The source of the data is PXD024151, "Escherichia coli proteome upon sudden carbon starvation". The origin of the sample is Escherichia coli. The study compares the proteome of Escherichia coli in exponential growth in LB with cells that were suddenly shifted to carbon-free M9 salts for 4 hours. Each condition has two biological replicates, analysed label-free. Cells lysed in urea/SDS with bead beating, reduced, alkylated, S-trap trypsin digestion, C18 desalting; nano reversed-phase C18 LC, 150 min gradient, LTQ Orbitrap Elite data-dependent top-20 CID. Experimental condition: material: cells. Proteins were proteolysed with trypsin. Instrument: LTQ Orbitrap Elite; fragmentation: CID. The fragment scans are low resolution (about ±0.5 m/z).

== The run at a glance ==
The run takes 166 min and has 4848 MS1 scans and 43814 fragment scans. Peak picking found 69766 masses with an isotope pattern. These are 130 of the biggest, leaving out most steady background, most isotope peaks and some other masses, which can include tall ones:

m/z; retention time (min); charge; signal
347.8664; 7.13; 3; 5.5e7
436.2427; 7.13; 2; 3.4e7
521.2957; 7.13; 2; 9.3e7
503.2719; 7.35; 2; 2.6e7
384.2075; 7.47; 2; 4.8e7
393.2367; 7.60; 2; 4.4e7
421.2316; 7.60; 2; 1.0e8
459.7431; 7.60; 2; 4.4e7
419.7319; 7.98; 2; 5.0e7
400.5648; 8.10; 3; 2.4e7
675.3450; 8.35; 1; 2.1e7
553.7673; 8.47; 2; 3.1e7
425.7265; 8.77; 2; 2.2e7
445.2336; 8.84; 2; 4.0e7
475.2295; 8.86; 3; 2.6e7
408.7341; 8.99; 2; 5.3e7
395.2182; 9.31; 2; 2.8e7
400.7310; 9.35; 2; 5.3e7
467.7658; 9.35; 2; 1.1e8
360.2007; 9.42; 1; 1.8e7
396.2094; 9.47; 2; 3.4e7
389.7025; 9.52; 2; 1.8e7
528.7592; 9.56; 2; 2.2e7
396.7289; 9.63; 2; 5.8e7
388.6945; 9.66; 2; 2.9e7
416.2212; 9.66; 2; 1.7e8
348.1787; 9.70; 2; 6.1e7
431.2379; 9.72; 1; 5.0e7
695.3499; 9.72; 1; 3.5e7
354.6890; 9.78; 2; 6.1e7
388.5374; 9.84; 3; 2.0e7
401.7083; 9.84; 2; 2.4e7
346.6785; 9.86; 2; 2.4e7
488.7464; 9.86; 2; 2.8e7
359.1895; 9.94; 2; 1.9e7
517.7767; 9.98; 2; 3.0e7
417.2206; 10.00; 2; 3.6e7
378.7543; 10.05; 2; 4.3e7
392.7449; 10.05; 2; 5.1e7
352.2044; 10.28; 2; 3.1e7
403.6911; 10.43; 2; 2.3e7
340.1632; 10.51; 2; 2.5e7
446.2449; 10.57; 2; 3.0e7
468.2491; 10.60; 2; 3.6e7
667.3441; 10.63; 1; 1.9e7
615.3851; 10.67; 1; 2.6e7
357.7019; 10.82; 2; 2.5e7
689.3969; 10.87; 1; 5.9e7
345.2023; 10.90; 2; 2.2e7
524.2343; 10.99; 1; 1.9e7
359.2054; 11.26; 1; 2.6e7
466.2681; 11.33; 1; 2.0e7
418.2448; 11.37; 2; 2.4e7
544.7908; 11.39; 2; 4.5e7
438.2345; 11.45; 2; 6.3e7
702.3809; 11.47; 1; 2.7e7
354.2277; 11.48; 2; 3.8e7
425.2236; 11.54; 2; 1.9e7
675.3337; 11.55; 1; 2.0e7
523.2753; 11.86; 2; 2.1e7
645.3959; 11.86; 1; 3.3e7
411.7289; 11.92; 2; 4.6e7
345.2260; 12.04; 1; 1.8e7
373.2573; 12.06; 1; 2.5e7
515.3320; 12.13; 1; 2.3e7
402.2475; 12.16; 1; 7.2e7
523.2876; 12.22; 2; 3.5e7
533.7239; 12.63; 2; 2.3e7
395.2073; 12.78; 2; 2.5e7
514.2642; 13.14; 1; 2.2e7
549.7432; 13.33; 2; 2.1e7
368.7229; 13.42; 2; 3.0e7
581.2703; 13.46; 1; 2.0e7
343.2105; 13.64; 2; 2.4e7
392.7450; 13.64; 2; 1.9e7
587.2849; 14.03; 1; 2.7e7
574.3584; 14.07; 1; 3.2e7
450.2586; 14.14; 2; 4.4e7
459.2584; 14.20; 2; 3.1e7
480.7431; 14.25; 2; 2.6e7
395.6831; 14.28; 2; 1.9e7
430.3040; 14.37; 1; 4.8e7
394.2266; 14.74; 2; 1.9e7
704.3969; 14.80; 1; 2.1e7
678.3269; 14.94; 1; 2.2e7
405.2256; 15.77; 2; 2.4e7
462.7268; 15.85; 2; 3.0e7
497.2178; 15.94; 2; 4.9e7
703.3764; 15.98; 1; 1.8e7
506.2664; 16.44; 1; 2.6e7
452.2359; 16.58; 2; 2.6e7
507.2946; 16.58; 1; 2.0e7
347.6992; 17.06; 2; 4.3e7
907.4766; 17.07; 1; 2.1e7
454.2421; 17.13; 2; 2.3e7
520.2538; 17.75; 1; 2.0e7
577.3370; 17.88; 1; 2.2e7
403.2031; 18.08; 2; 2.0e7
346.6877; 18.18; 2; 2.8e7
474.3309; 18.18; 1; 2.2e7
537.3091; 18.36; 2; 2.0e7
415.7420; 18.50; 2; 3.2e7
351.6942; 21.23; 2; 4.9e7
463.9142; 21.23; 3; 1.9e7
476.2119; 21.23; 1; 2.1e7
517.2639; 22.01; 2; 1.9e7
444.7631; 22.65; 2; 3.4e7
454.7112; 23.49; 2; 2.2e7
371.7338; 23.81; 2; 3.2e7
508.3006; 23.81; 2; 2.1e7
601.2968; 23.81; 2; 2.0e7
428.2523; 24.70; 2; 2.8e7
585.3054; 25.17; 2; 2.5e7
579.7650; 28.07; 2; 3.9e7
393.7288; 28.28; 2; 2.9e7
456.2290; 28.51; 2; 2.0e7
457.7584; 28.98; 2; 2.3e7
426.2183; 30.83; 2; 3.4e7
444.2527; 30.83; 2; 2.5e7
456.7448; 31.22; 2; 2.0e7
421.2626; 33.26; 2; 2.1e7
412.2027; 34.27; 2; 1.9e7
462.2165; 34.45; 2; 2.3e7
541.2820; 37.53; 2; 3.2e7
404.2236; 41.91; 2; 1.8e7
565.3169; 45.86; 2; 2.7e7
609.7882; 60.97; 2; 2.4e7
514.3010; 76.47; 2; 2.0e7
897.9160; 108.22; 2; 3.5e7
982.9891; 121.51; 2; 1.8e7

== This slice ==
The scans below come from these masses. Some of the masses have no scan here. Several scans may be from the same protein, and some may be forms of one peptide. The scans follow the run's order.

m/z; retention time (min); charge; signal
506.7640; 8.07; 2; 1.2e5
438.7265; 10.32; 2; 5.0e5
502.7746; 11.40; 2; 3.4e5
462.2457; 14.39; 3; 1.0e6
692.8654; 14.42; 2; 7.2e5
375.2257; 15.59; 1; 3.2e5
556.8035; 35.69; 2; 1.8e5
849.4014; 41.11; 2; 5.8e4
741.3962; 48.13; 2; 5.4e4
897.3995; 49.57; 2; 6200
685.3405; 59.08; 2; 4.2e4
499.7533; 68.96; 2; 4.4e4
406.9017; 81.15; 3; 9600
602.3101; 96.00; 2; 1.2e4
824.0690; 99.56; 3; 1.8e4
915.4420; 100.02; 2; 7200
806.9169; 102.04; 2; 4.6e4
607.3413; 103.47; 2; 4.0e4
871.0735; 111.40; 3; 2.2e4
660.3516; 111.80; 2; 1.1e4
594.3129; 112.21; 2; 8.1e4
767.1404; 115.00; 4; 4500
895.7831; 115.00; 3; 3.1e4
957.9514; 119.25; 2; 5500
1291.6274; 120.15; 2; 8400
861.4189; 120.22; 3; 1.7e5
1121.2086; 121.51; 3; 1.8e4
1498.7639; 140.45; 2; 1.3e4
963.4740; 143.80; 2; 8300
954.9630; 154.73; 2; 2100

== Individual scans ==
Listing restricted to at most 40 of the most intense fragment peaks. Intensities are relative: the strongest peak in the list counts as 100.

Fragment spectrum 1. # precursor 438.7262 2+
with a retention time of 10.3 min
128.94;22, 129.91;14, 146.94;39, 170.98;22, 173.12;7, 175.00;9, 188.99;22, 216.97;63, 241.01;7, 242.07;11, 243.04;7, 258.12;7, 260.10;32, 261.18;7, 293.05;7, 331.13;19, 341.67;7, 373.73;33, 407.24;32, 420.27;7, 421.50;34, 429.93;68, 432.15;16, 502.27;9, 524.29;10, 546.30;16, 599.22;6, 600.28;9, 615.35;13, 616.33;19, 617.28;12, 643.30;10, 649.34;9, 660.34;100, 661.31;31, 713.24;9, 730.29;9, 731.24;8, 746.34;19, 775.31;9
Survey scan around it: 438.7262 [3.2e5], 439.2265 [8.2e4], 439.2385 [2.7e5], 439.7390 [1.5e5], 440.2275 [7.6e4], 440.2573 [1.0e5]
Candidate: TDNNTALK
Estimated probability: 0.99
Source protein: Ferric uptake regulation protein (fur, P0A9B1)
What each peak is:
128.94;22 "y1-18", 129.91;14 "n/a", 146.94;39 "y1", 170.98;22 "n/a", 173.12;7 "n/a", 175.00;9 "n/a", 188.99;22 "a2", 216.97;63 "b2", 241.01;7 "n/a", 242.07;11 "y2-18", 243.04;7 "n/a", 258.12;7 "n/a", 260.10;32 "y2", 261.18;7 "n/a", 293.05;7 "n/a", 331.13;19 "y3 or b3", 341.67;7 "n/a", 373.73;33 "n/a", 407.24;32 "n/a", 420.27;7 "n/a", 421.50;34 "n/a", 429.93;68 "parent-18^2+", 432.15;16 "y4", 502.27;9 "n/a", 524.29;10 "n/a", 546.30;16 "y5 or b5", 599.22;6 "b6-18", 600.28;9 "b6-17", 615.35;13 "n/a", 616.33;19 "n/a", 617.28;12 "n/a", 643.30;10 "y6-17", 649.34;9 "n/a", 660.34;100 "y6", 661.31;31 "y6 13C", 713.24;9 "b7-17", 730.29;9 "b7", 731.24;8 "n/a", 746.34;19 "n/a", 775.31;9 "y7"

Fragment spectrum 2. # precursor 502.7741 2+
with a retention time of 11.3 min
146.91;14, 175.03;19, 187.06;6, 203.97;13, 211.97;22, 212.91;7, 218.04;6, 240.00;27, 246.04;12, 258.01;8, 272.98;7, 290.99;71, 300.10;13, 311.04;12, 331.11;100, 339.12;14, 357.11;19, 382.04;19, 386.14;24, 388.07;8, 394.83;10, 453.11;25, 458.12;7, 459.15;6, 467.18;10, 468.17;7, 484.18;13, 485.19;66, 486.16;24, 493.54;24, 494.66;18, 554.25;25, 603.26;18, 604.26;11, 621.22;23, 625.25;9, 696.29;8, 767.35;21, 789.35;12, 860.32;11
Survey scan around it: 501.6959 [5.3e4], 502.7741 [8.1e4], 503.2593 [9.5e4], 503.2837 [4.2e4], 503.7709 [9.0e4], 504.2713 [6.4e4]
Candidate: TDNNTALKK
Estimated probability: 0.95
Source protein: Ferric uptake regulation protein (fur, P0A9B1)
What each peak is:
146.91;14 "y1", 175.03;19 "n/a", 187.06;6 "n/a", 203.97;13 "n/a", 211.97;22 "n/a", 212.91;7 "n/a", 218.04;6 "n/a", 240.00;27 "n/a", 246.04;12 "n/a", 258.01;8 "n/a", 272.98;7 "n/a", 290.99;71 "n/a", 300.10;13 "n/a", 311.04;12 "n/a", 331.11;100 "b3", 339.12;14 "n/a", 357.11;19 "n/a", 382.04;19 "n/a", 386.14;24 "n/a", 388.07;8 "y3", 394.83;10 "y7^2+", 453.11;25 "n/a", 458.12;7 "n/a", 459.15;6 "n/a", 467.18;10 "n/a", 468.17;7 "n/a", 484.18;13 "n/a", 485.19;66 "n/a", 486.16;24 "n/a", 493.54;24 "n/a", 494.66;18 "n/a", 554.25;25 "n/a", 603.26;18 "n/a", 604.26;11 "n/a", 621.22;23 "n/a", 625.25;9 "n/a", 696.29;8 "n/a", 767.35;21 "n/a", 789.35;12 "n/a", 860.32;11 "n/a"

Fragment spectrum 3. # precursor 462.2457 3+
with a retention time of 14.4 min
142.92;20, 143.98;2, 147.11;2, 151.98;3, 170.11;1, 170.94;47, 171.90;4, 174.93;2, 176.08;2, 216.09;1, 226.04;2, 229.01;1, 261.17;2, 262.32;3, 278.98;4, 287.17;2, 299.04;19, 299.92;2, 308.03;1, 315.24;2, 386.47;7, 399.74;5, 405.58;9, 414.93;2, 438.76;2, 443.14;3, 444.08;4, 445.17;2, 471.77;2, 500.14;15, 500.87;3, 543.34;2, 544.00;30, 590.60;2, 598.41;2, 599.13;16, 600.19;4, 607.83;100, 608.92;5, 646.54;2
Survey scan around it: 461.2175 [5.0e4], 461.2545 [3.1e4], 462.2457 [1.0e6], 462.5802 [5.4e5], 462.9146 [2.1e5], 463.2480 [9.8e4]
Candidate: AVQSGNVEPEKAR
Estimated probability: 0.99
Source protein: Fe(3+) dicitrate transport protein FecA (fecA, P13036)
What each peak is:
142.92;20 "a2", 143.98;2 "n/a", 147.11;2 "n/a", 151.98;3 "n/a", 170.11;1 "n/a", 170.94;47 "b2", 171.90;4 "n/a", 174.93;2 "n/a", 176.08;2 "n/a", 216.09;1 "n/a", 226.04;2 "n/a", 229.01;1 "n/a", 261.17;2 "n/a", 262.32;3 "n/a", 278.98;4 "b6^2+", 287.17;2 "n/a", 299.04;19 "b3", 299.92;2 "n/a", 308.03;1 "n/a", 315.24;2 "n/a", 386.47;7 "n/a", 399.74;5 "n/a", 405.58;9 "y7-18^2+ or y11^3+", 414.93;2 "n/a", 438.76;2 "n/a", 443.14;3 "b5", 444.08;4 "n/a", 445.17;2 "n/a", 471.77;2 "y8^2+", 500.14;15 "y9^2+", 500.87;3 "n/a", 543.34;2 "n/a", 544.00;30 "y10^2+", 590.60;2 "n/a", 598.41;2 "n/a", 599.13;16 "y11-17^2+ or y11-18^2+", 600.19;4 "n/a", 607.83;100 "y11^2+", 608.92;5 "n/a", 646.54;2 "n/a"

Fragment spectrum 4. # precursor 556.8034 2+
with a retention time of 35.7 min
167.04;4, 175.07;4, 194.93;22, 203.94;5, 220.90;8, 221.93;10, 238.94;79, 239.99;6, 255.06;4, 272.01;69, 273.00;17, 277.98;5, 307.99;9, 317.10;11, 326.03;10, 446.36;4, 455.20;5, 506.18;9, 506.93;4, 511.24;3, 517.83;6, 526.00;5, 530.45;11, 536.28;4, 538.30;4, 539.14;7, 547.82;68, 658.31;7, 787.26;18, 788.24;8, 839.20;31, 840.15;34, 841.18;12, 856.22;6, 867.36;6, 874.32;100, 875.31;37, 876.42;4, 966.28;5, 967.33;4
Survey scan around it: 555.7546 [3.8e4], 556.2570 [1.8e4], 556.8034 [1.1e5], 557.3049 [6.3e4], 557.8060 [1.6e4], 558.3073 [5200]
Candidate: THSEVLEAVK
Estimated probability: 0.99
Source protein: Tellurite methyltransferase (tehB, P25397)
What each peak is:
167.04;4 "n/a", 175.07;4 "n/a", 194.93;22 "n/a", 203.94;5 "n/a", 220.90;8 "b2-18", 221.93;10 "n/a", 238.94;79 "b2", 239.99;6 "n/a", 255.06;4 "n/a", 272.01;69 "n/a", 273.00;17 "n/a", 277.98;5 "n/a", 307.99;9 "b3-18", 317.10;11 "y3", 326.03;10 "b3", 446.36;4 "n/a", 455.20;5 "b4", 506.18;9 "y9^2+", 506.93;4 "n/a", 511.24;3 "n/a", 517.83;6 "n/a", 526.00;5 "n/a", 530.45;11 "n/a", 536.28;4 "b5-18", 538.30;4 "n/a", 539.14;7 "n/a", 547.82;68 "parent-18^2+", 658.31;7 "y6", 787.26;18 "y7", 788.24;8 "y7 13C", 839.20;31 "n/a", 840.15;34 "n/a", 841.18;12 "n/a", 856.22;6 "n/a", 867.36;6 "b8", 874.32;100 "y8", 875.31;37 "y8 13C", 876.42;4 "n/a", 966.28;5 "b9", 967.33;4 "n/a"

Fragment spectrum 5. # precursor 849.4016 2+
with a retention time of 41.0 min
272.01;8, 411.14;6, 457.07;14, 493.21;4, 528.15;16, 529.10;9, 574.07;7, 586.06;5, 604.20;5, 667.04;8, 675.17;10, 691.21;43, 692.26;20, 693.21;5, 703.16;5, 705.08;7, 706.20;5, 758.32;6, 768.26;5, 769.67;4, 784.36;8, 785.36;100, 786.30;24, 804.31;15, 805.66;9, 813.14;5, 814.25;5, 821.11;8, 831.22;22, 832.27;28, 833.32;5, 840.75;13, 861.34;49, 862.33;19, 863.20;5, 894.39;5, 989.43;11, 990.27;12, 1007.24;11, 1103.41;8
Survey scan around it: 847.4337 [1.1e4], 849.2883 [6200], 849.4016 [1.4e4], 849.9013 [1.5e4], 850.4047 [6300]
Candidate: SYDDNNKGIYAGQPR
Estimated probability: 0.99
Source protein: Fe(3+) dicitrate transport protein FecA (fecA, P13036)
What each peak is:
272.01;8 "y2", 411.14;6 "n/a", 457.07;14 "y4", 493.21;4 "n/a", 528.15;16 "y5", 529.10;9 "n/a", 574.07;7 "n/a", 586.06;5 "n/a", 604.20;5 "n/a", 667.04;8 "y12^2+", 675.17;10 "n/a", 691.21;43 "y6", 692.26;20 "y6 13C", 693.21;5 "n/a", 703.16;5 "n/a", 705.08;7 "n/a", 706.20;5 "n/a", 758.32;6 "n/a", 768.26;5 "n/a", 769.67;4 "n/a", 784.36;8 "n/a", 785.36;100 "n/a", 786.30;24 "n/a", 804.31;15 "y7", 805.66;9 "y14^2+", 813.14;5 "n/a", 814.25;5 "n/a", 821.11;8 "n/a", 831.22;22 "n/a", 832.27;28 "n/a", 833.32;5 "n/a", 840.75;13 "n/a", 861.34;49 "y8", 862.33;19 "y8 13C", 863.20;5 "n/a", 894.39;5 "b8", 989.43;11 "y9", 990.27;12 "b9-17", 1007.24;11 "b9", 1103.41;8 "y10"

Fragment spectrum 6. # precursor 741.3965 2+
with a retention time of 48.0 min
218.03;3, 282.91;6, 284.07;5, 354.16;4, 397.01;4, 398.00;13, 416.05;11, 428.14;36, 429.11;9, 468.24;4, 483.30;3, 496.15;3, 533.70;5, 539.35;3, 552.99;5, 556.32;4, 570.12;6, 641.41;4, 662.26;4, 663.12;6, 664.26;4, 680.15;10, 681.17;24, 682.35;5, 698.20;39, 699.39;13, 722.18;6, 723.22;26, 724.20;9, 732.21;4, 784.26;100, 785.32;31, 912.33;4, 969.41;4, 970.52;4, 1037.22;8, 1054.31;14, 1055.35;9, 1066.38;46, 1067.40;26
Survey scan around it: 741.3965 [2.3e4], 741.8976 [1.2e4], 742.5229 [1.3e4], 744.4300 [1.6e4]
Candidate: VTTNPGQPMQPIAK
Estimated probability: 0.99
Source protein: DNA repair protein RecN (recN, P05824)
What each peak is:
218.03;3 "y2", 282.91;6 "n/a", 284.07;5 "n/a", 354.16;4 "n/a", 397.01;4 "n/a", 398.00;13 "b4-18", 416.05;11 "b4", 428.14;36 "y4", 429.11;9 "y4 13C", 468.24;4 "n/a", 483.30;3 "n/a", 496.15;3 "b5-17", 533.70;5 "y10^2+", 539.35;3 "n/a", 552.99;5 "b6-17", 556.32;4 "y5", 570.12;6 "b6", 641.41;4 "y12^2+", 662.26;4 "n/a", 663.12;6 "n/a", 664.26;4 "n/a", 680.15;10 "b7-18", 681.17;24 "b7-17", 682.35;5 "b7-17 13C", 698.20;39 "b7", 699.39;13 "b7 13C", 722.18;6 "n/a", 723.22;26 "n/a", 724.20;9 "n/a", 732.21;4 "parent-18^2+", 784.26;100 "y7", 785.32;31 "y7 13C", 912.33;4 "y8", 969.41;4 "y9", 970.52;4 "n/a", 1037.22;8 "n/a", 1054.31;14 "b10", 1055.35;9 "b10 13C", 1066.38;46 "y10", 1067.40;26 "y10 13C"

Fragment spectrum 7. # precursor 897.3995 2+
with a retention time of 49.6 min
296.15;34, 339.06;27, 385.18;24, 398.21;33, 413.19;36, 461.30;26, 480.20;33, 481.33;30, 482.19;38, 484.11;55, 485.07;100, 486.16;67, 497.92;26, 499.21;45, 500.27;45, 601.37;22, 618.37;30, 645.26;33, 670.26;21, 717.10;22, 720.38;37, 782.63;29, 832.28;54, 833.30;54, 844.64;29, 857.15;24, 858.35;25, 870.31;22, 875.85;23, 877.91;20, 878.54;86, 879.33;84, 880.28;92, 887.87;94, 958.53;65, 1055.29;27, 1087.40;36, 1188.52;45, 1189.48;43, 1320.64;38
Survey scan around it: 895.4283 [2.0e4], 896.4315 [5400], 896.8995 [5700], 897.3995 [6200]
Candidate: ETDGAMTETHMQSLNK picked at isotope +1
Estimated probability: 0.90
Source protein: DNA repair protein RecN (recN, P05824)
What each peak is:
296.15;34 "n/a", 339.06;27 "n/a", 385.18;24 "b4-18", 398.21;33 "n/a", 413.19;36 "n/a", 461.30;26 "y4", 480.20;33 "y8^2+", 481.33;30 "n/a", 482.19;38 "n/a", 484.11;55 "n/a", 485.07;100 "n/a", 486.16;67 "n/a", 497.92;26 "n/a", 499.21;45 "n/a", 500.27;45 "n/a", 601.37;22 "n/a", 618.37;30 "n/a", 645.26;33 "n/a", 670.26;21 "n/a", 717.10;22 "n/a", 720.38;37 "y6", 782.63;29 "n/a", 832.28;54 "y15^2+", 833.30;54 "n/a", 844.64;29 "n/a", 857.15;24 "y7", 858.35;25 "n/a", 870.31;22 "n/a", 875.85;23 "n/a", 877.91;20 "n/a", 878.54;86 "n/a", 879.33;84 "n/a", 880.28;92 "n/a", 887.87;94 "parent-18^2+", 958.53;65 "y8", 1055.29;27 "b10-18", 1087.40;36 "y9", 1188.52;45 "y10", 1189.48;43 "y10 13C", 1320.64;38 "n/a"

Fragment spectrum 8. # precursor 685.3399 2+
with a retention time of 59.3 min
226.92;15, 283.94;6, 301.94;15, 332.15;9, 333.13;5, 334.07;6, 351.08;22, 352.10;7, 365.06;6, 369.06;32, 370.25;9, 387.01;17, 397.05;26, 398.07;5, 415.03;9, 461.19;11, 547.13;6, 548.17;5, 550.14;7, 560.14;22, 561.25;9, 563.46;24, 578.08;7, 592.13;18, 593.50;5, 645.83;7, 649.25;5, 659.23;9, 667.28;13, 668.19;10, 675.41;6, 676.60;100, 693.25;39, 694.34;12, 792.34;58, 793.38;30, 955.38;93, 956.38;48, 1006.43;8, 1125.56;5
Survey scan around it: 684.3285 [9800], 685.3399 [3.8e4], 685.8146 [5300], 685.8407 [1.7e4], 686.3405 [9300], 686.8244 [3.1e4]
Candidate: EDGIYVTMEGKK
Estimated probability: 0.99
Source protein: Dihydrolipoyl dehydrogenase (lpdA, P0A9P2)
What each peak is:
226.92;15 "b2-18", 283.94;6 "b3-18", 301.94;15 "b3", 332.15;9 "y3", 333.13;5 "n/a", 334.07;6 "n/a", 351.08;22 "n/a", 352.10;7 "n/a", 365.06;6 "n/a", 369.06;32 "n/a", 370.25;9 "n/a", 387.01;17 "a4", 397.05;26 "b4-18", 398.07;5 "n/a", 415.03;9 "b4", 461.19;11 "y4", 547.13;6 "n/a", 548.17;5 "n/a", 550.14;7 "a5", 560.14;22 "b5-18", 561.25;9 "b5-18 13C", 563.46;24 "y10^2+", 578.08;7 "b5", 592.13;18 "y5", 593.50;5 "n/a", 645.83;7 "n/a", 649.25;5 "a6", 659.23;9 "b6-18", 667.28;13 "n/a", 668.19;10 "n/a", 675.41;6 "n/a", 676.60;100 "parent-18^2+", 693.25;39 "y6", 694.34;12 "y6 13C", 792.34;58 "y7", 793.38;30 "y7 13C", 955.38;93 "y8", 956.38;48 "y8 13C", 1006.43;8 "n/a", 1125.56;5 "y10"

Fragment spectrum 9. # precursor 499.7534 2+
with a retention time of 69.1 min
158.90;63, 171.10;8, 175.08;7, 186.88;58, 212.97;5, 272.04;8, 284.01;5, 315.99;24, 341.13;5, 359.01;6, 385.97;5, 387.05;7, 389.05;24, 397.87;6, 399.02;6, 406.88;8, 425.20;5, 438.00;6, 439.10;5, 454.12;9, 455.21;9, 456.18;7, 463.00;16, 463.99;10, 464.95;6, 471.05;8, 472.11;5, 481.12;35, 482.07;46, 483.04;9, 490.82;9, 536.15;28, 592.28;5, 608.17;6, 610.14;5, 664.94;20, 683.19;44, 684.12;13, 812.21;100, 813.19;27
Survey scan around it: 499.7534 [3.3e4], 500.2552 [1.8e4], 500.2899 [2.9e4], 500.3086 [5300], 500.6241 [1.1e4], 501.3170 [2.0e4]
Candidate: SVEFFNQK
Estimated probability: 0.99
Source protein: Biopolymer transport protein ExbB (exbB, P0ABU8)
What each peak is:
158.90;63 "a2", 171.10;8 "n/a", 175.08;7 "n/a", 186.88;58 "b2", 212.97;5 "n/a", 272.04;8 "n/a", 284.01;5 "n/a", 315.99;24 "b3", 341.13;5 "n/a", 359.01;6 "n/a", 385.97;5 "n/a", 387.05;7 "n/a", 389.05;24 "y3", 397.87;6 "n/a", 399.02;6 "n/a", 406.88;8 "n/a", 425.20;5 "n/a", 438.00;6 "n/a", 439.10;5 "n/a", 454.12;9 "n/a", 455.21;9 "n/a", 456.18;7 "n/a", 463.00;16 "b4", 463.99;10 "n/a", 464.95;6 "n/a", 471.05;8 "n/a", 472.11;5 "n/a", 481.12;35 "n/a", 482.07;46 "n/a", 483.04;9 "n/a", 490.82;9 "parent-18^2+", 536.15;28 "y4", 592.28;5 "b5-18", 608.17;6 "n/a", 610.14;5 "b5", 664.94;20 "n/a", 683.19;44 "y5", 684.12;13 "y5 13C", 812.21;100 "y6", 813.19;27 "y6 13C"

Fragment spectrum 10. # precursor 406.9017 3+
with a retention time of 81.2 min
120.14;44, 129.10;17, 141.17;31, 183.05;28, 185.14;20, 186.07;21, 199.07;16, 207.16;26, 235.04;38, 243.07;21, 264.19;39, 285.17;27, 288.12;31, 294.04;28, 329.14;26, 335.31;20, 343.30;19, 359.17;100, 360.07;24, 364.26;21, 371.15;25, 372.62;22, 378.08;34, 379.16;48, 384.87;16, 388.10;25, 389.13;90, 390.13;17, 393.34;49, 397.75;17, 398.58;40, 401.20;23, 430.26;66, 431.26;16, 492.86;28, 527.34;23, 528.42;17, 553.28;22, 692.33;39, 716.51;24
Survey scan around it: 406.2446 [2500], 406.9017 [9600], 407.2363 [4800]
Candidate: FSLKDTPAALR
Estimated probability: 0.99
Source protein: DNA repair protein RecN (recN, P05824)
What each peak is:
120.14;44 "imm(F)", 129.10;17 "n/a", 141.17;31 "n/a", 183.05;28 "n/a", 185.14;20 "n/a", 186.07;21 "n/a", 199.07;16 "n/a", 207.16;26 "a2", 235.04;38 "b2", 243.07;21 "n/a", 264.19;39 "y5^2+", 285.17;27 "n/a", 288.12;31 "y2", 294.04;28 "n/a", 329.14;26 "y9^3+", 335.31;20 "n/a", 343.30;19 "n/a", 359.17;100 "y3", 360.07;24 "y3 13C", 364.26;21 "n/a", 371.15;25 "n/a", 372.62;22 "y7^2+", 378.08;34 "n/a", 379.16;48 "n/a", 384.87;16 "n/a", 388.10;25 "n/a", 389.13;90 "n/a", 390.13;17 "n/a", 393.34;49 "n/a", 397.75;17 "n/a", 398.58;40 "n/a", 401.20;23 "parent-18^3+", 430.26;66 "y4", 431.26;16 "y4 13C", 492.86;28 "y9^2+", 527.34;23 "y5 or y10-18^2+", 528.42;17 "n/a", 553.28;22 "n/a", 692.33;39 "b6", 716.51;24 "n/a"

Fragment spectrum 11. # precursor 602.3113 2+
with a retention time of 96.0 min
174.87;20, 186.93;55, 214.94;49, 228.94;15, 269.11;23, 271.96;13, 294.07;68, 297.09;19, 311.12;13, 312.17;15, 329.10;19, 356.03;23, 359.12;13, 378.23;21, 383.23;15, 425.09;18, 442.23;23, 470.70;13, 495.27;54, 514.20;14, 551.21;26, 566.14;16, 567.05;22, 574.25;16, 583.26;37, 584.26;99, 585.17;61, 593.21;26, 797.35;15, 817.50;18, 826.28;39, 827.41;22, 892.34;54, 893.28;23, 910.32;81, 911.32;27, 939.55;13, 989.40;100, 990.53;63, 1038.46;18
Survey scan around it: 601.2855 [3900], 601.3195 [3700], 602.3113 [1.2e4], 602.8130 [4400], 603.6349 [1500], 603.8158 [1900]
Candidate: TLYM[Oxidation]QGSLKF
Estimated probability: 0.99
Source protein: Fe(3+) dicitrate transport protein FecA (fecA, P13036)
What each peak is:
174.87;20 "n/a", 186.93;55 "a2", 214.94;49 "b2", 228.94;15 "n/a", 269.11;23 "n/a", 271.96;13 "n/a", 294.07;68 "y2", 297.09;19 "n/a", 311.12;13 "n/a", 312.17;15 "n/a", 329.10;19 "n/a", 356.03;23 "n/a", 359.12;13 "n/a", 378.23;21 "b3", 383.23;15 "n/a", 425.09;18 "n/a", 442.23;23 "n/a", 470.70;13 "n/a", 495.27;54 "y8^2+", 514.20;14 "n/a", 551.21;26 "y5", 566.14;16 "n/a", 567.05;22 "n/a", 574.25;16 "n/a", 583.26;37 "n/a", 584.26;99 "n/a", 585.17;61 "n/a", 593.21;26 "parent-18^2+", 797.35;15 "b7", 817.50;18 "n/a", 826.28;39 "y7", 827.41;22 "y7 13C", 892.34;54 "b8-18", 893.28;23 "n/a", 910.32;81 "b8", 911.32;27 "b8 13C", 939.55;13 "n/a", 989.40;100 "y8", 990.53;63 "y8 13C", 1038.46;18 "b9"

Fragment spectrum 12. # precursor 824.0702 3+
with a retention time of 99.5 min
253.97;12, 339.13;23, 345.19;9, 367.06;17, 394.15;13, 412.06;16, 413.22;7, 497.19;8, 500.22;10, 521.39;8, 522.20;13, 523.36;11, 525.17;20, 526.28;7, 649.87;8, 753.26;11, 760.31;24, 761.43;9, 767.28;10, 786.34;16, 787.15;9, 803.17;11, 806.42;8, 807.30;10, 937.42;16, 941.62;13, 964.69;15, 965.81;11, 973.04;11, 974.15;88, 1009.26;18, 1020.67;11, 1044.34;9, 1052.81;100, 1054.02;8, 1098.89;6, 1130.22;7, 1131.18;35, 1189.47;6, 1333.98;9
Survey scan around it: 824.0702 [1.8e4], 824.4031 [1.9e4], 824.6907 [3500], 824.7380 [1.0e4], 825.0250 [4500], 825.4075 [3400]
Candidate: IPGVSAPENNGTGSHDLAM[Oxidation]NFGIR
Estimated probability: 0.90
Source protein: Fe(3+) dicitrate transport protein FecA (fecA, P13036)
What each peak is:
253.97;12 "n/a", 339.13;23 "a4", 345.19;9 "y3", 367.06;17 "b4", 394.15;13 "n/a", 412.06;16 "n/a", 413.22;7 "n/a", 497.19;8 "a6", 500.22;10 "n/a", 521.39;8 "n/a", 522.20;13 "n/a", 523.36;11 "n/a", 525.17;20 "b6", 526.28;7 "b6 13C", 649.87;8 "n/a", 753.26;11 "y6", 760.31;24 "n/a", 761.43;9 "n/a", 767.28;10 "b16^2+", 786.34;16 "y23^3+", 787.15;9 "n/a", 803.17;11 "y15^2+", 806.42;8 "y7-18", 807.30;10 "y7-17", 937.42;16 "y8", 941.62;13 "n/a", 964.69;15 "n/a", 965.81;11 "n/a", 973.04;11 "n/a", 974.15;88 "n/a", 1009.26;18 "y19^2+", 1020.67;11 "n/a", 1044.34;9 "n/a", 1052.81;100 "y20^2+", 1054.02;8 "n/a", 1098.89;6 "n/a", 1130.22;7 "n/a", 1131.18;35 "n/a", 1189.47;6 "y10", 1333.98;9 "n/a"

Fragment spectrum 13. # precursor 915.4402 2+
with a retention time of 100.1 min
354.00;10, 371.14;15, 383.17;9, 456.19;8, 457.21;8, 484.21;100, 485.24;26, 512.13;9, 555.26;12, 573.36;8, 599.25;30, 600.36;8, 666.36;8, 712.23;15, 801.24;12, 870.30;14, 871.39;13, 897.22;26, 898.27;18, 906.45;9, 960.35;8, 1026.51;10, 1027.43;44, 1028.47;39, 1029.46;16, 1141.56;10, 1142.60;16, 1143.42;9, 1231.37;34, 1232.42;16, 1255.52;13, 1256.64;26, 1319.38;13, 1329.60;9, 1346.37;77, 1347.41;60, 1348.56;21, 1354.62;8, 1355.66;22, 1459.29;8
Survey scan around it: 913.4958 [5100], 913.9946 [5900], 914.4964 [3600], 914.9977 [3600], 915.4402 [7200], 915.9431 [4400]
Candidate: [Gln->pyro-Glu]-QRDEAEFTGVDDIPVR
Estimated probability: 0.90
Source protein: Lysophospholipase L2 (pldB, P07000)
What each peak is:
354.00;10 "n/a", 371.14;15 "y3", 383.17;9 "b3", 456.19;8 "n/a", 457.21;8 "n/a", 484.21;100 "y4", 485.24;26 "y4 13C", 512.13;9 "b4", 555.26;12 "n/a", 573.36;8 "n/a", 599.25;30 "y5", 600.36;8 "y5 13C", 666.36;8 "n/a", 712.23;15 "b6", 801.24;12 "n/a", 870.30;14 "y8", 871.39;13 "n/a", 897.22;26 "n/a", 898.27;18 "n/a", 906.45;9 "parent-18^2+", 960.35;8 "b8", 1026.51;10 "n/a", 1027.43;44 "n/a", 1028.47;39 "n/a", 1029.46;16 "n/a", 1141.56;10 "n/a", 1142.60;16 "n/a", 1143.42;9 "n/a", 1231.37;34 "b11", 1232.42;16 "b11 13C", 1255.52;13 "n/a", 1256.64;26 "n/a", 1319.38;13 "n/a", 1329.60;9 "n/a", 1346.37;77 "b12", 1347.41;60 "b12 13C", 1348.56;21 "n/a", 1354.62;8 "n/a", 1355.66;22 "n/a", 1459.29;8 "n/a"

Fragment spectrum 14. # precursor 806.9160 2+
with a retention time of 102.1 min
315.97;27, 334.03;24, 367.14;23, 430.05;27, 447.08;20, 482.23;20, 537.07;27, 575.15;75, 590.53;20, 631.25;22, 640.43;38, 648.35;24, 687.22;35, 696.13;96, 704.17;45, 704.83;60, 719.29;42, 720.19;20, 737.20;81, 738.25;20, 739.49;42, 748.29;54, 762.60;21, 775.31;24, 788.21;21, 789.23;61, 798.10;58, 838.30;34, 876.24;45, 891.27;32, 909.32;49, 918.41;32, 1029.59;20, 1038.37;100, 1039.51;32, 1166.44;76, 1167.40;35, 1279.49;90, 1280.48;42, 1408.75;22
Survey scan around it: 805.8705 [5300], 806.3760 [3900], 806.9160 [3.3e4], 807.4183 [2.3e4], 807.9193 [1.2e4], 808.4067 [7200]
Candidate: TQHLGSITAEQLESV
Estimated probability: 0.99
Source protein: tRNA-uridine aminocarboxypropyltransferase (tapT, Q47319)
What each peak is:
315.97;27 "y3-18", 334.03;24 "y3", 367.14;23 "b3", 430.05;27 "y4-17", 447.08;20 "y4", 482.23;20 "n/a", 537.07;27 "b5", 575.15;75 "y5", 590.53;20 "n/a", 631.25;22 "b12-18^2+", 640.43;38 "b12^2+", 648.35;24 "n/a", 687.22;35 "n/a", 696.13;96 "n/a", 704.17;45 "y6", 704.83;60 "b13^2+", 719.29;42 "n/a", 720.19;20 "n/a", 737.20;81 "b7", 738.25;20 "b7 13C", 739.49;42 "n/a", 748.29;54 "b14^2+", 762.60;21 "n/a", 775.31;24 "y7", 788.21;21 "n/a", 789.23;61 "n/a", 798.10;58 "parent-18^2+", 838.30;34 "b8", 876.24;45 "y8", 891.27;32 "b9-18", 909.32;49 "b9", 918.41;32 "n/a", 1029.59;20 "n/a", 1038.37;100 "b10", 1039.51;32 "b10 13C", 1166.44;76 "b11", 1167.40;35 "b11 13C", 1279.49;90 "b12", 1280.48;42 "b12 13C", 1408.75;22 "b13"

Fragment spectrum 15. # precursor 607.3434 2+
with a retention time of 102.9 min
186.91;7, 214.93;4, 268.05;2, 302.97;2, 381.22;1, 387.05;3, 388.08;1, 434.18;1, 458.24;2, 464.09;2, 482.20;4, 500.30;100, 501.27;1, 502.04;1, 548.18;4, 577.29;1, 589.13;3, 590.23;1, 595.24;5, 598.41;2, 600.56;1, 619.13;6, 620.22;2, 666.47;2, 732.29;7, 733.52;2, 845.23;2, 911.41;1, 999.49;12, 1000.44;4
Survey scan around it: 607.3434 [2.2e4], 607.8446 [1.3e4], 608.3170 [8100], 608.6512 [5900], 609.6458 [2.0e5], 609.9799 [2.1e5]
Candidate: TIPGLIANMQR
Estimated probability: 0.99
Source protein: Tellurite methyltransferase (tehB, P25397)
What each peak is:
186.91;7 "a2", 214.93;4 "b2", 268.05;2 "n/a", 302.97;2 "n/a", 381.22;1 "n/a", 387.05;3 "n/a", 388.08;1 "n/a", 434.18;1 "n/a", 458.24;2 "n/a", 464.09;2 "b5-18", 482.20;4 "b5", 500.30;100 "y9^2+", 501.27;1 "n/a", 502.04;1 "n/a", 548.18;4 "y4", 577.29;1 "n/a", 589.13;3 "n/a", 590.23;1 "n/a", 595.24;5 "b6", 598.41;2 "parent-18^2+", 600.56;1 "n/a", 619.13;6 "y5", 620.22;2 "y5 13C", 666.47;2 "n/a", 732.29;7 "y6", 733.52;2 "n/a", 845.23;2 "n/a", 911.41;1 "b9", 999.49;12 "y9", 1000.44;4 "y9 13C"

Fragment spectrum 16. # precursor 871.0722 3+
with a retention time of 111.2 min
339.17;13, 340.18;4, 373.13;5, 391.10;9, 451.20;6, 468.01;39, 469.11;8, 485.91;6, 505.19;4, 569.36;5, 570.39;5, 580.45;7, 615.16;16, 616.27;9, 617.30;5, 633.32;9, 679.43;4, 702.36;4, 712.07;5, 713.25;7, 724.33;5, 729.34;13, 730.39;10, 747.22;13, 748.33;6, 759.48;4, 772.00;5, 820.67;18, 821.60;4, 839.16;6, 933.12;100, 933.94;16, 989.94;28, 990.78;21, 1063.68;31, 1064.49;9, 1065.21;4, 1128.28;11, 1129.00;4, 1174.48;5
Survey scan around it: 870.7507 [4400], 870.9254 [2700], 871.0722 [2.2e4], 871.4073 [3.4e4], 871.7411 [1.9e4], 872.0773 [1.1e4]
Candidate: ELNEFNPQPGEFEQIDEEYKR
Estimated probability: 0.90
Source protein: DNA repair protein RecN (recN, P05824)
What each peak is:
339.17;13 "b3-18", 340.18;4 "n/a", 373.13;5 "n/a", 391.10;9 "n/a", 451.20;6 "n/a", 468.01;39 "b4-18", 469.11;8 "b4-18 13C", 485.91;6 "b4", 505.19;4 "n/a", 569.36;5 "n/a", 570.39;5 "n/a", 580.45;7 "n/a", 615.16;16 "b5-18", 616.27;9 "n/a", 617.30;5 "n/a", 633.32;9 "b5", 679.43;4 "n/a", 702.36;4 "n/a", 712.07;5 "n/a", 713.25;7 "n/a", 724.33;5 "y5", 729.34;13 "b6-18", 730.39;10 "n/a", 747.22;13 "b6", 748.33;6 "b6 13C", 759.48;4 "n/a", 772.00;5 "y12^2+", 820.67;18 "y13^2+", 821.60;4 "n/a", 839.16;6 "y6", 933.12;100 "y15^2+", 933.94;16 "n/a", 989.94;28 "y16^2+", 990.78;21 "n/a", 1063.68;31 "y17^2+", 1064.49;9 "n/a", 1065.21;4 "n/a", 1128.28;11 "y18^2+", 1129.00;4 "n/a", 1174.48;5 "n/a"

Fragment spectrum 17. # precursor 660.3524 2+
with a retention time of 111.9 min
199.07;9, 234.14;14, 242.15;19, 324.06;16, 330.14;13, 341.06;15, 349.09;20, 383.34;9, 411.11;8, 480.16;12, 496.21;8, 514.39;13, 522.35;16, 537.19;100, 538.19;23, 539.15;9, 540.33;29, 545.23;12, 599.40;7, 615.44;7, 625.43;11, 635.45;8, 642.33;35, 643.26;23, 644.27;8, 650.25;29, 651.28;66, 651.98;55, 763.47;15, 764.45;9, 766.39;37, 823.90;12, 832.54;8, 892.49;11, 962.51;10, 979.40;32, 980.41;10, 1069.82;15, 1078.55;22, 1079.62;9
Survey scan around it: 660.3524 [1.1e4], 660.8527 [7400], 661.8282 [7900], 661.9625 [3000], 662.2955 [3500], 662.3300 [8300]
Candidate: QLVSELIGMDSK
Estimated probability: 0.99
Source protein: DNA repair protein RecN (recN, P05824)
What each peak is:
199.07;9 "n/a", 234.14;14 "y2", 242.15;19 "b2", 324.06;16 "b3-17", 330.14;13 "n/a", 341.06;15 "b3", 349.09;20 "y3", 383.34;9 "n/a", 411.11;8 "b4-17", 480.16;12 "y4", 496.21;8 "n/a", 514.39;13 "n/a", 522.35;16 "n/a", 537.19;100 "y5", 538.19;23 "y5 13C", 539.15;9 "n/a", 540.33;29 "n/a", 545.23;12 "n/a", 599.40;7 "n/a", 615.44;7 "n/a", 625.43;11 "n/a", 635.45;8 "n/a", 642.33;35 "a6", 643.26;23 "n/a", 644.27;8 "n/a", 650.25;29 "y6", 651.28;66 "parent-18^2+", 651.98;55 "n/a", 763.47;15 "y7", 764.45;9 "y7 13C", 766.39;37 "b7-17", 823.90;12 "n/a", 832.54;8 "n/a", 892.49;11 "y8", 962.51;10 "n/a", 979.40;32 "y9", 980.41;10 "y9 13C", 1069.82;15 "n/a", 1078.55;22 "y10", 1079.62;9 "y10 13C"

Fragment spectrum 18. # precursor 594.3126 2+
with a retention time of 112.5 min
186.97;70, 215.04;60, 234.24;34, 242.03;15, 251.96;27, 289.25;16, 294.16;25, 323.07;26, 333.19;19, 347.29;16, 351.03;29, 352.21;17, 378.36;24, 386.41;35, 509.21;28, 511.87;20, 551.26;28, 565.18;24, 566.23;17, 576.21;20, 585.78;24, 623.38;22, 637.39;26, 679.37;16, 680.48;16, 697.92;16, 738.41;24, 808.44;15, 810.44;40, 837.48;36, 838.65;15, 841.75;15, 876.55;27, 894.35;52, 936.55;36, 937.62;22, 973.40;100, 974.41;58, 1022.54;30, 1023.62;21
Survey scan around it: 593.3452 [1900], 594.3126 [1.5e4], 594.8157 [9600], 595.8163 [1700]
Against scan 11, this peptide measures about 16.00 Da lighter. The peaks in common include scan 11's b2, b3, y2 and y5. Moved by the same mass: that scan's b8 to 894.35, b9 to 1022.54, y7 to 810.44, y8 to 973.40.
Candidate: TLYMQGSLKF
Estimated probability: 0.99
Source protein: Fe(3+) dicitrate transport protein FecA (fecA, P13036)
What each peak is:
186.97;70 "a2", 215.04;60 "b2", 234.24;34 "n/a", 242.03;15 "n/a", 251.96;27 "n/a", 289.25;16 "n/a", 294.16;25 "y2", 323.07;26 "n/a", 333.19;19 "n/a", 347.29;16 "n/a", 351.03;29 "n/a", 352.21;17 "n/a", 378.36;24 "b3", 386.41;35 "n/a", 509.21;28 "b4", 511.87;20 "b9^2+", 551.26;28 "y5", 565.18;24 "n/a", 566.23;17 "n/a", 576.21;20 "n/a", 585.78;24 "n/a", 623.38;22 "n/a", 637.39;26 "b5", 679.37;16 "y6", 680.48;16 "n/a", 697.92;16 "n/a", 738.41;24 "n/a", 808.44;15 "n/a", 810.44;40 "y7", 837.48;36 "n/a", 838.65;15 "n/a", 841.75;15 "n/a", 876.55;27 "b8-18", 894.35;52 "b8", 936.55;36 "n/a", 937.62;22 "n/a", 973.40;100 "y8", 974.41;58 "y8 13C", 1022.54;30 "b9", 1023.62;21 "b9 13C"

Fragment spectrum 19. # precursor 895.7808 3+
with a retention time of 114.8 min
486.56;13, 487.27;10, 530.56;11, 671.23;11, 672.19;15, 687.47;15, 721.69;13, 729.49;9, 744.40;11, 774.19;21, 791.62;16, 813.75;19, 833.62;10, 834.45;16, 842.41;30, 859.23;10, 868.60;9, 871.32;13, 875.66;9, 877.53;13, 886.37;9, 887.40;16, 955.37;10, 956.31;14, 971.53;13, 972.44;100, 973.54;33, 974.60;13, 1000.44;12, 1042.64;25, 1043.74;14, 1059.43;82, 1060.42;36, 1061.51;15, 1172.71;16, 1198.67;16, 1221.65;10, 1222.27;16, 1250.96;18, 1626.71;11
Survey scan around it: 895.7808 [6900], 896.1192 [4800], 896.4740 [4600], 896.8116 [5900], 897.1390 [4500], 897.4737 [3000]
Candidate: AIPQDFGIEAGVEGQ[Deamidated]LSPTSSQNNPK
Estimated probability: 0.70
Could also be: AIPQDFGIEAGVEGQLSPTSSQNNPK picked at isotope +1 (0.15)
The extra dalton could be deamidation or an isotope peak.
Source protein: Fe(3+) dicitrate transport protein FecA (fecA, P13036)
What each peak is, taking the likeliest candidate:
486.56;13 "n/a", 487.27;10 "n/a", 530.56;11 "y10^2+", 671.23;11 "n/a", 672.19;15 "b6", 687.47;15 "y6", 721.69;13 "n/a", 729.49;9 "b7", 744.40;11 "y14^2+", 774.19;21 "y7", 791.62;16 "n/a", 813.75;19 "n/a", 833.62;10 "n/a", 834.45;16 "n/a", 842.41;30 "b8", 859.23;10 "n/a", 868.60;9 "n/a", 871.32;13 "n/a", 875.66;9 "y8", 877.53;13 "n/a", 886.37;9 "n/a", 887.40;16 "n/a", 955.37;10 "y9-17", 956.31;14 "b19^2+", 971.53;13 "b9", 972.44;100 "y9", 973.54;33 "y9 13C", 974.60;13 "n/a", 1000.44;12 "b20^2+", 1042.64;25 "b10", 1043.74;14 "n/a", 1059.43;82 "y10", 1060.42;36 "y10 13C", 1061.51;15 "n/a", 1172.71;16 "y11", 1198.67;16 "b12", 1221.65;10 "b24^2+", 1222.27;16 "n/a", 1250.96;18 "y24^2+", 1626.71;11 "b16"

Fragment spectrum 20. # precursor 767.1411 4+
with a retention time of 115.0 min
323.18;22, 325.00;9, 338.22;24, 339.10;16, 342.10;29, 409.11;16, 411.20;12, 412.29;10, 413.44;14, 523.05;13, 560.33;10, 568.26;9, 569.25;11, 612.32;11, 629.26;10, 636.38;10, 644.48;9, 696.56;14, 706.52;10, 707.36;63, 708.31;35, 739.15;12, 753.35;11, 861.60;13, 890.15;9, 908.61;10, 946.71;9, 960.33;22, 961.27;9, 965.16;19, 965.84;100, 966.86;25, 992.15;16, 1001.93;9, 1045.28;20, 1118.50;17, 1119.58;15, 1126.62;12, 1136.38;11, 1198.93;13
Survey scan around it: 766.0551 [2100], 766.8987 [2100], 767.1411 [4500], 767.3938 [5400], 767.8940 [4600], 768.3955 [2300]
Candidate: EVLNRIPGVSAPENNGTGSHDLAMNFGIR
Estimated probability: 0.90
Source protein: Fe(3+) dicitrate transport protein FecA (fecA, P13036)
What each peak is:
323.18;22 "n/a", 325.00;9 "n/a", 338.22;24 "n/a", 339.10;16 "n/a", 342.10;29 "b3", 409.11;16 "n/a", 411.20;12 "n/a", 412.29;10 "n/a", 413.44;14 "n/a", 523.05;13 "n/a", 560.33;10 "n/a", 568.26;9 "n/a", 569.25;11 "n/a", 612.32;11 "b5", 629.26;10 "n/a", 636.38;10 "n/a", 644.48;9 "n/a", 696.56;14 "n/a", 706.52;10 "n/a", 707.36;63 "b6-18", 708.31;35 "b6-18 13C", 739.15;12 "b14^2+", 753.35;11 "n/a", 861.60;13 "n/a", 890.15;9 "n/a", 908.61;10 "n/a", 946.71;9 "y27^3+ or b19^2+", 960.33;22 "n/a", 961.27;9 "n/a", 965.16;19 "n/a", 965.84;100 "y18^2+", 966.86;25 "n/a", 992.15;16 "y19-18^2+", 1001.93;9 "n/a", 1045.28;20 "n/a", 1118.50;17 "n/a", 1119.58;15 "n/a", 1126.62;12 "n/a", 1136.38;11 "n/a", 1198.93;13 "n/a"

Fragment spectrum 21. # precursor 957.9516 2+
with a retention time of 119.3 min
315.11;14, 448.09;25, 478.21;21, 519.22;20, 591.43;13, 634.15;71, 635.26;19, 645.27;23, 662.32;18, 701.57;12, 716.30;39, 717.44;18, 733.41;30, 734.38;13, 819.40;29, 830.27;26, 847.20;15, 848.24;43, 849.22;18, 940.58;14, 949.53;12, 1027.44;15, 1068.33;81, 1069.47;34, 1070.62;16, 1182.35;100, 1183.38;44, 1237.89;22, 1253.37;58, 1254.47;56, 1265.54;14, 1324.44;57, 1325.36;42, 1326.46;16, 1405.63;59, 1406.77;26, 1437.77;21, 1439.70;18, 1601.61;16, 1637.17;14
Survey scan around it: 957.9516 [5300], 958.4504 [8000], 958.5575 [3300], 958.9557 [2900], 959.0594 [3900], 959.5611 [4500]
Candidate: NSLYLAANGYDVDAWDK
Estimated probability: 0.99
Source protein: Tellurite methyltransferase (tehB, P25397)
What each peak is:
315.11;14 "b3", 448.09;25 "y3", 478.21;21 "b4", 519.22;20 "y4", 591.43;13 "b5 or y10^2+", 634.15;71 "y5", 635.26;19 "y5 13C", 645.27;23 "b6-17", 662.32;18 "b6", 701.57;12 "n/a", 716.30;39 "b7-17", 717.44;18 "b7-17 13C", 733.41;30 "b7 or y6", 734.38;13 "n/a", 819.40;29 "a8", 830.27;26 "b8-17 or y7-18", 847.20;15 "b8", 848.24;43 "y7", 849.22;18 "y7 13C", 940.58;14 "n/a", 949.53;12 "n/a", 1027.44;15 "n/a", 1068.33;81 "y9", 1069.47;34 "y9 13C", 1070.62;16 "n/a", 1182.35;100 "y10", 1183.38;44 "y10 13C", 1237.89;22 "n/a", 1253.37;58 "y11", 1254.47;56 "y11 13C", 1265.54;14 "n/a", 1324.44;57 "y12", 1325.36;42 "y12 13C", 1326.46;16 "n/a", 1405.63;59 "n/a", 1406.77;26 "n/a", 1437.77;21 "y13", 1439.70;18 "n/a", 1601.61;16 "n/a", 1637.17;14 "n/a"

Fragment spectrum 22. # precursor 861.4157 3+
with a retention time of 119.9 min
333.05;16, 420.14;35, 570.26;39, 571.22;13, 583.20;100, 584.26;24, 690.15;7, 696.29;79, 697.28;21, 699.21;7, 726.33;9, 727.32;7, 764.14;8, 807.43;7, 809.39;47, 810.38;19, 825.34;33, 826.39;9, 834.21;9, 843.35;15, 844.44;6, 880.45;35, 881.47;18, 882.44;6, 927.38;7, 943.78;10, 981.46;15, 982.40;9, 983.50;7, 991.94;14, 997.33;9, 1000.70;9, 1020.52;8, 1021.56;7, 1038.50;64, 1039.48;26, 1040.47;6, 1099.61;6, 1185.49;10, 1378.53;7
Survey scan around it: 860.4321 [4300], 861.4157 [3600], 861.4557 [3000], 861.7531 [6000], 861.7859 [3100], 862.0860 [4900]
Candidate: ETHNLMVGGTADNGFGTALLYSGTR
Estimated probability: 0.99
Source protein: Fe(3+) dicitrate transport protein FecA (fecA, P13036)
What each peak is:
333.05;16 "y3", 420.14;35 "y4", 570.26;39 "n/a", 571.22;13 "n/a", 583.20;100 "y5", 584.26;24 "y5 13C", 690.15;7 "b14-18^2+", 696.29;79 "y6", 697.28;21 "y6 13C", 699.21;7 "b14^2+", 726.33;9 "b6", 727.32;7 "n/a", 764.14;8 "n/a", 807.43;7 "b7-18", 809.39;47 "y7", 810.38;19 "y7 13C", 825.34;33 "b7", 826.39;9 "b7 13C", 834.21;9 "n/a", 843.35;15 "b17-17^2+ or b17-18^2+", 844.44;6 "n/a", 880.45;35 "y8", 881.47;18 "y8 13C", 882.44;6 "n/a", 927.38;7 "n/a", 943.78;10 "b19^2+", 981.46;15 "y9", 982.40;9 "y9 13C", 983.50;7 "n/a", 991.94;14 "b20-17^2+ or b20-18^2+", 997.33;9 "n/a", 1000.70;9 "b20^2+", 1020.52;8 "y10-18", 1021.56;7 "n/a", 1038.50;64 "y10", 1039.48;26 "y10 13C", 1040.47;6 "n/a", 1099.61;6 "n/a", 1185.49;10 "y11", 1378.53;7 "n/a"

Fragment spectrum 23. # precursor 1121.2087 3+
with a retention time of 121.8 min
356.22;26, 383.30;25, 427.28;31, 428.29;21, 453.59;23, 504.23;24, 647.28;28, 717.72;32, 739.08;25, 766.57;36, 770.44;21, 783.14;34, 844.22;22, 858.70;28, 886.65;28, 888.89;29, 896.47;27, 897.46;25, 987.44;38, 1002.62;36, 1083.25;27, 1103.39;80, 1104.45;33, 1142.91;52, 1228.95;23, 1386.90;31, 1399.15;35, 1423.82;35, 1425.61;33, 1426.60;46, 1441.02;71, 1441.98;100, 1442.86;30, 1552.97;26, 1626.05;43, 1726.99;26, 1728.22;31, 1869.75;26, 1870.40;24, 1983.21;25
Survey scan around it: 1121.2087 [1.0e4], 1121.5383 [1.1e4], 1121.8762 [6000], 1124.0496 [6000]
Candidate: no confident match

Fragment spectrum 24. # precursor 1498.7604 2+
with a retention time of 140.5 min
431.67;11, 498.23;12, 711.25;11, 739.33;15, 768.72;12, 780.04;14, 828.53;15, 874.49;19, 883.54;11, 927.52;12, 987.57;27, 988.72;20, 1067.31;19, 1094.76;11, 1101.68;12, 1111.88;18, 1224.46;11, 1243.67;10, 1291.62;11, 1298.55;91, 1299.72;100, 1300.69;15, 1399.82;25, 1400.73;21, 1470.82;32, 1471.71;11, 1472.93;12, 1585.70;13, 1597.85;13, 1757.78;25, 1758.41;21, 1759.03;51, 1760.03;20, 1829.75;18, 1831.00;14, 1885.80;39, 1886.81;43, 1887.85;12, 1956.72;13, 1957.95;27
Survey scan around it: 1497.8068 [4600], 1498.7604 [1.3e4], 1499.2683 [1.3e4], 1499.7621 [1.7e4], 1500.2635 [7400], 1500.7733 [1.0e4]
Candidate: ESILAGEQVLAGAGDDATPTLLLQAEEER
Estimated probability: 0.90
Source protein: Lysophospholipase L2 (pldB, P07000)
What each peak is:
431.67;11 "n/a", 498.23;12 "n/a", 711.25;11 "n/a", 739.33;15 "n/a", 768.72;12 "n/a", 780.04;14 "n/a", 828.53;15 "b8", 874.49;19 "y7", 883.54;11 "n/a", 927.52;12 "b9", 987.57;27 "y8", 988.72;20 "y8 13C", 1067.31;19 "n/a", 1094.76;11 "b11-17", 1101.68;12 "n/a", 1111.88;18 "b11", 1224.46;11 "n/a", 1243.67;10 "n/a", 1291.62;11 "n/a", 1298.55;91 "y11", 1299.72;100 "n/a", 1300.69;15 "n/a", 1399.82;25 "y12", 1400.73;21 "y12 13C", 1470.82;32 "y13", 1471.71;11 "y13 13C", 1472.93;12 "n/a", 1585.70;13 "y14", 1597.85;13 "b17", 1757.78;25 "y16", 1758.41;21 "n/a", 1759.03;51 "n/a", 1760.03;20 "n/a", 1829.75;18 "n/a", 1831.00;14 "n/a", 1885.80;39 "y18", 1886.81;43 "y18 13C", 1887.85;12 "n/a", 1956.72;13 "n/a", 1957.95;27 "n/a"

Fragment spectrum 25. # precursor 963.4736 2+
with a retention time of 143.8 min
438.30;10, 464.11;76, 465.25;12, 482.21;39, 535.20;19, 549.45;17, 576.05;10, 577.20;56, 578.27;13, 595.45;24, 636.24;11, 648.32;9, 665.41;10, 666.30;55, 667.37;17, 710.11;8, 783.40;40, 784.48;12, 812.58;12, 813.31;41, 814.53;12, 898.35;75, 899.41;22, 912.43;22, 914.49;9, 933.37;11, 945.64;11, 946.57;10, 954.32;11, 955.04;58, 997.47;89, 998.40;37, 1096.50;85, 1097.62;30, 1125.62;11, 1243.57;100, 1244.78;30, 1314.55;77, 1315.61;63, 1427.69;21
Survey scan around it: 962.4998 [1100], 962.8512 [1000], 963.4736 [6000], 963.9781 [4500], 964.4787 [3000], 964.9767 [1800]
Candidate: QPDGTIAFVVDFTGAEMK
Estimated probability: 0.99
Source protein: Glucans biosynthesis protein G (mdoG, P33136)
What each peak is:
438.30;10 "n/a", 464.11;76 "n/a", 465.25;12 "n/a", 482.21;39 "b5-17", 535.20;19 "y5", 549.45;17 "n/a", 576.05;10 "n/a", 577.20;56 "n/a", 578.27;13 "n/a", 595.45;24 "n/a", 636.24;11 "y6", 648.32;9 "n/a", 665.41;10 "b7-18", 666.30;55 "b7-17", 667.37;17 "b7-17 13C", 710.11;8 "n/a", 783.40;40 "y7", 784.48;12 "y7 13C", 812.58;12 "n/a", 813.31;41 "b8-17", 814.53;12 "n/a", 898.35;75 "y8", 899.41;22 "n/a", 912.43;22 "b9-17", 914.49;9 "n/a", 933.37;11 "n/a", 945.64;11 "n/a", 946.57;10 "n/a", 954.32;11 "parent-18^2+", 955.04;58 "n/a", 997.47;89 "y9", 998.40;37 "y9 13C", 1096.50;85 "y10", 1097.62;30 "y10 13C", 1125.62;11 "b11-18", 1243.57;100 "y11", 1244.78;30 "n/a", 1314.55;77 "y12", 1315.61;63 "y12 13C", 1427.69;21 "y13"

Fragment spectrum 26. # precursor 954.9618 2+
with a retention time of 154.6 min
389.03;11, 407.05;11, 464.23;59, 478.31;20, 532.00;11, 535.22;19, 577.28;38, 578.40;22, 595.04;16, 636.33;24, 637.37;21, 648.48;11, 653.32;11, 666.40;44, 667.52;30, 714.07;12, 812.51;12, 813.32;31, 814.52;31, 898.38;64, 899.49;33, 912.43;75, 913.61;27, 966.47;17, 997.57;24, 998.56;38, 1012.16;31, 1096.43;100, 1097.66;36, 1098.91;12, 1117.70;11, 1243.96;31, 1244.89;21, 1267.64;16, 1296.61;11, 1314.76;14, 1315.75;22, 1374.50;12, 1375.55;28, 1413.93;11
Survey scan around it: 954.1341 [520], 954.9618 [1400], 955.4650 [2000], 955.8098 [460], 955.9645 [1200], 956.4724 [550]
Compared with scan 25, the neutral mass is about 17.02 Da lighter. Shared peaks include scan 25's y5, y6, y8, y9, y10, y11 and y12.
Candidate: [Gln->pyro-Glu]-QPDGTIAFVVDFTGAEMK
Estimated probability: 0.99
Source protein: Glucans biosynthesis protein G (mdoG, P33136)
What each peak is:
389.03;11 "n/a", 407.05;11 "y3", 464.23;59 "b5-18", 478.31;20 "y4", 532.00;11 "n/a", 535.22;19 "y5", 577.28;38 "b6-18", 578.40;22 "n/a", 595.04;16 "b6", 636.33;24 "y6", 637.37;21 "n/a", 648.48;11 "b7-18", 653.32;11 "n/a", 666.40;44 "b7", 667.52;30 "n/a", 714.07;12 "n/a", 812.51;12 "n/a", 813.32;31 "b8", 814.52;31 "n/a", 898.38;64 "y8", 899.49;33 "y8 13C", 912.43;75 "b9", 913.61;27 "b9 13C", 966.47;17 "n/a", 997.57;24 "y9", 998.56;38 "n/a", 1012.16;31 "n/a", 1096.43;100 "y10", 1097.66;36 "n/a", 1098.91;12 "n/a", 1117.70;11 "n/a", 1243.96;31 "y11", 1244.89;21 "y11 13C", 1267.64;16 "n/a", 1296.61;11 "y12-18", 1314.76;14 "y12", 1315.75;22 "n/a", 1374.50;12 "b13", 1375.55;28 "n/a", 1413.93;11 "n/a"

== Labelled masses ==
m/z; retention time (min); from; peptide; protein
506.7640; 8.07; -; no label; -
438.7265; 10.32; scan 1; TDNNTALK; fur
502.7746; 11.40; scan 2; TDNNTALKK; fur
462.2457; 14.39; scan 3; AVQSGNVEPEKAR; fecA
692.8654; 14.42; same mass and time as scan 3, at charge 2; AVQSGNVEPEKAR; fecA
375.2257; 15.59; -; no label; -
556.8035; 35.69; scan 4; THSEVLEAVK; tehB
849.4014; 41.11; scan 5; SYDDNNKGIYAGQPR; fecA
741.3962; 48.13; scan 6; VTTNPGQPMQPIAK; recN
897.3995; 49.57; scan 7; ETDGAMTETHMQSLNK picked at isotope +1; recN
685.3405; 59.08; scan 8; EDGIYVTMEGKK; lpdA
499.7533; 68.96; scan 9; SVEFFNQK; exbB
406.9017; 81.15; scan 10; FSLKDTPAALR; recN
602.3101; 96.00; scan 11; TLYM[Oxidation]QGSLKF; fecA
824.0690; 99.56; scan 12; IPGVSAPENNGTGSHDLAM[Oxidation]NFGIR; fecA
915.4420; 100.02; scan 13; [Gln->pyro-Glu]-QRDEAEFTGVDDIPVR; pldB
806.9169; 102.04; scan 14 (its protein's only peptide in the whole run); TQHLGSITAEQLESV; tapT (rests on one peptide)
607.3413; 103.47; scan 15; TIPGLIANMQR; tehB
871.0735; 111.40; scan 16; ELNEFNPQPGEFEQIDEEYKR; recN
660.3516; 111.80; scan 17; QLVSELIGMDSK; recN
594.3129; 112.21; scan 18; TLYMQGSLKF; fecA
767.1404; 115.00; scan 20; EVLNRIPGVSAPENNGTGSHDLAMNFGIR; fecA
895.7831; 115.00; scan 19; AIPQDFGIEAGVEGQ[Deamidated]LSPTSSQNNPK (uncertain); fecA
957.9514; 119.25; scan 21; NSLYLAANGYDVDAWDK; tehB
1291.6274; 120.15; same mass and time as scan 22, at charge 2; ETHNLMVGGTADNGFGTALLYSGTR; fecA
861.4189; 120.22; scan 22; ETHNLMVGGTADNGFGTALLYSGTR; fecA
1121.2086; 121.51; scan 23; no label; -
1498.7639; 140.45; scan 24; ESILAGEQVLAGAGDDATPTLLLQAEEER; pldB
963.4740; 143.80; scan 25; QPDGTIAFVVDFTGAEMK; mdoG
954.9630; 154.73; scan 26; [Gln->pyro-Glu]-QPDGTIAFVVDFTGAEMK; mdoG

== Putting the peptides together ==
- Scans 1 and 2: 2 peptides of Ferric uptake regulation protein (fur, P0A9B1). These scans cover residues 2-10 of its 148 residues.
- Scans 3, 5, 11, 12, 18, 19, 20 and 22: 7 peptides of Fe(3+) dicitrate transport protein FecA (fecA, P13036). These scans cover residues 155-183, 251-301, 559-571 and 750-774 of its 774 residues.
- Scans 4, 15 and 21: 3 peptides of Tellurite methyltransferase (tehB, P25397). These scans cover residues 18-27, 44-60 and 112-122 of its 197 residues.
- Scans 6, 7, 10, 16 and 17: 5 peptides of DNA repair protein RecN (recN, P05824). These scans cover residues 68-78, 196-216, 251-262, 416-429 and 508-523 of its 553 residues.
- Scans 13 and 24: 2 peptides of Lysophospholipase L2 (pldB, P07000). These scans cover residues 29-44 and 243-271 of its 340 residues.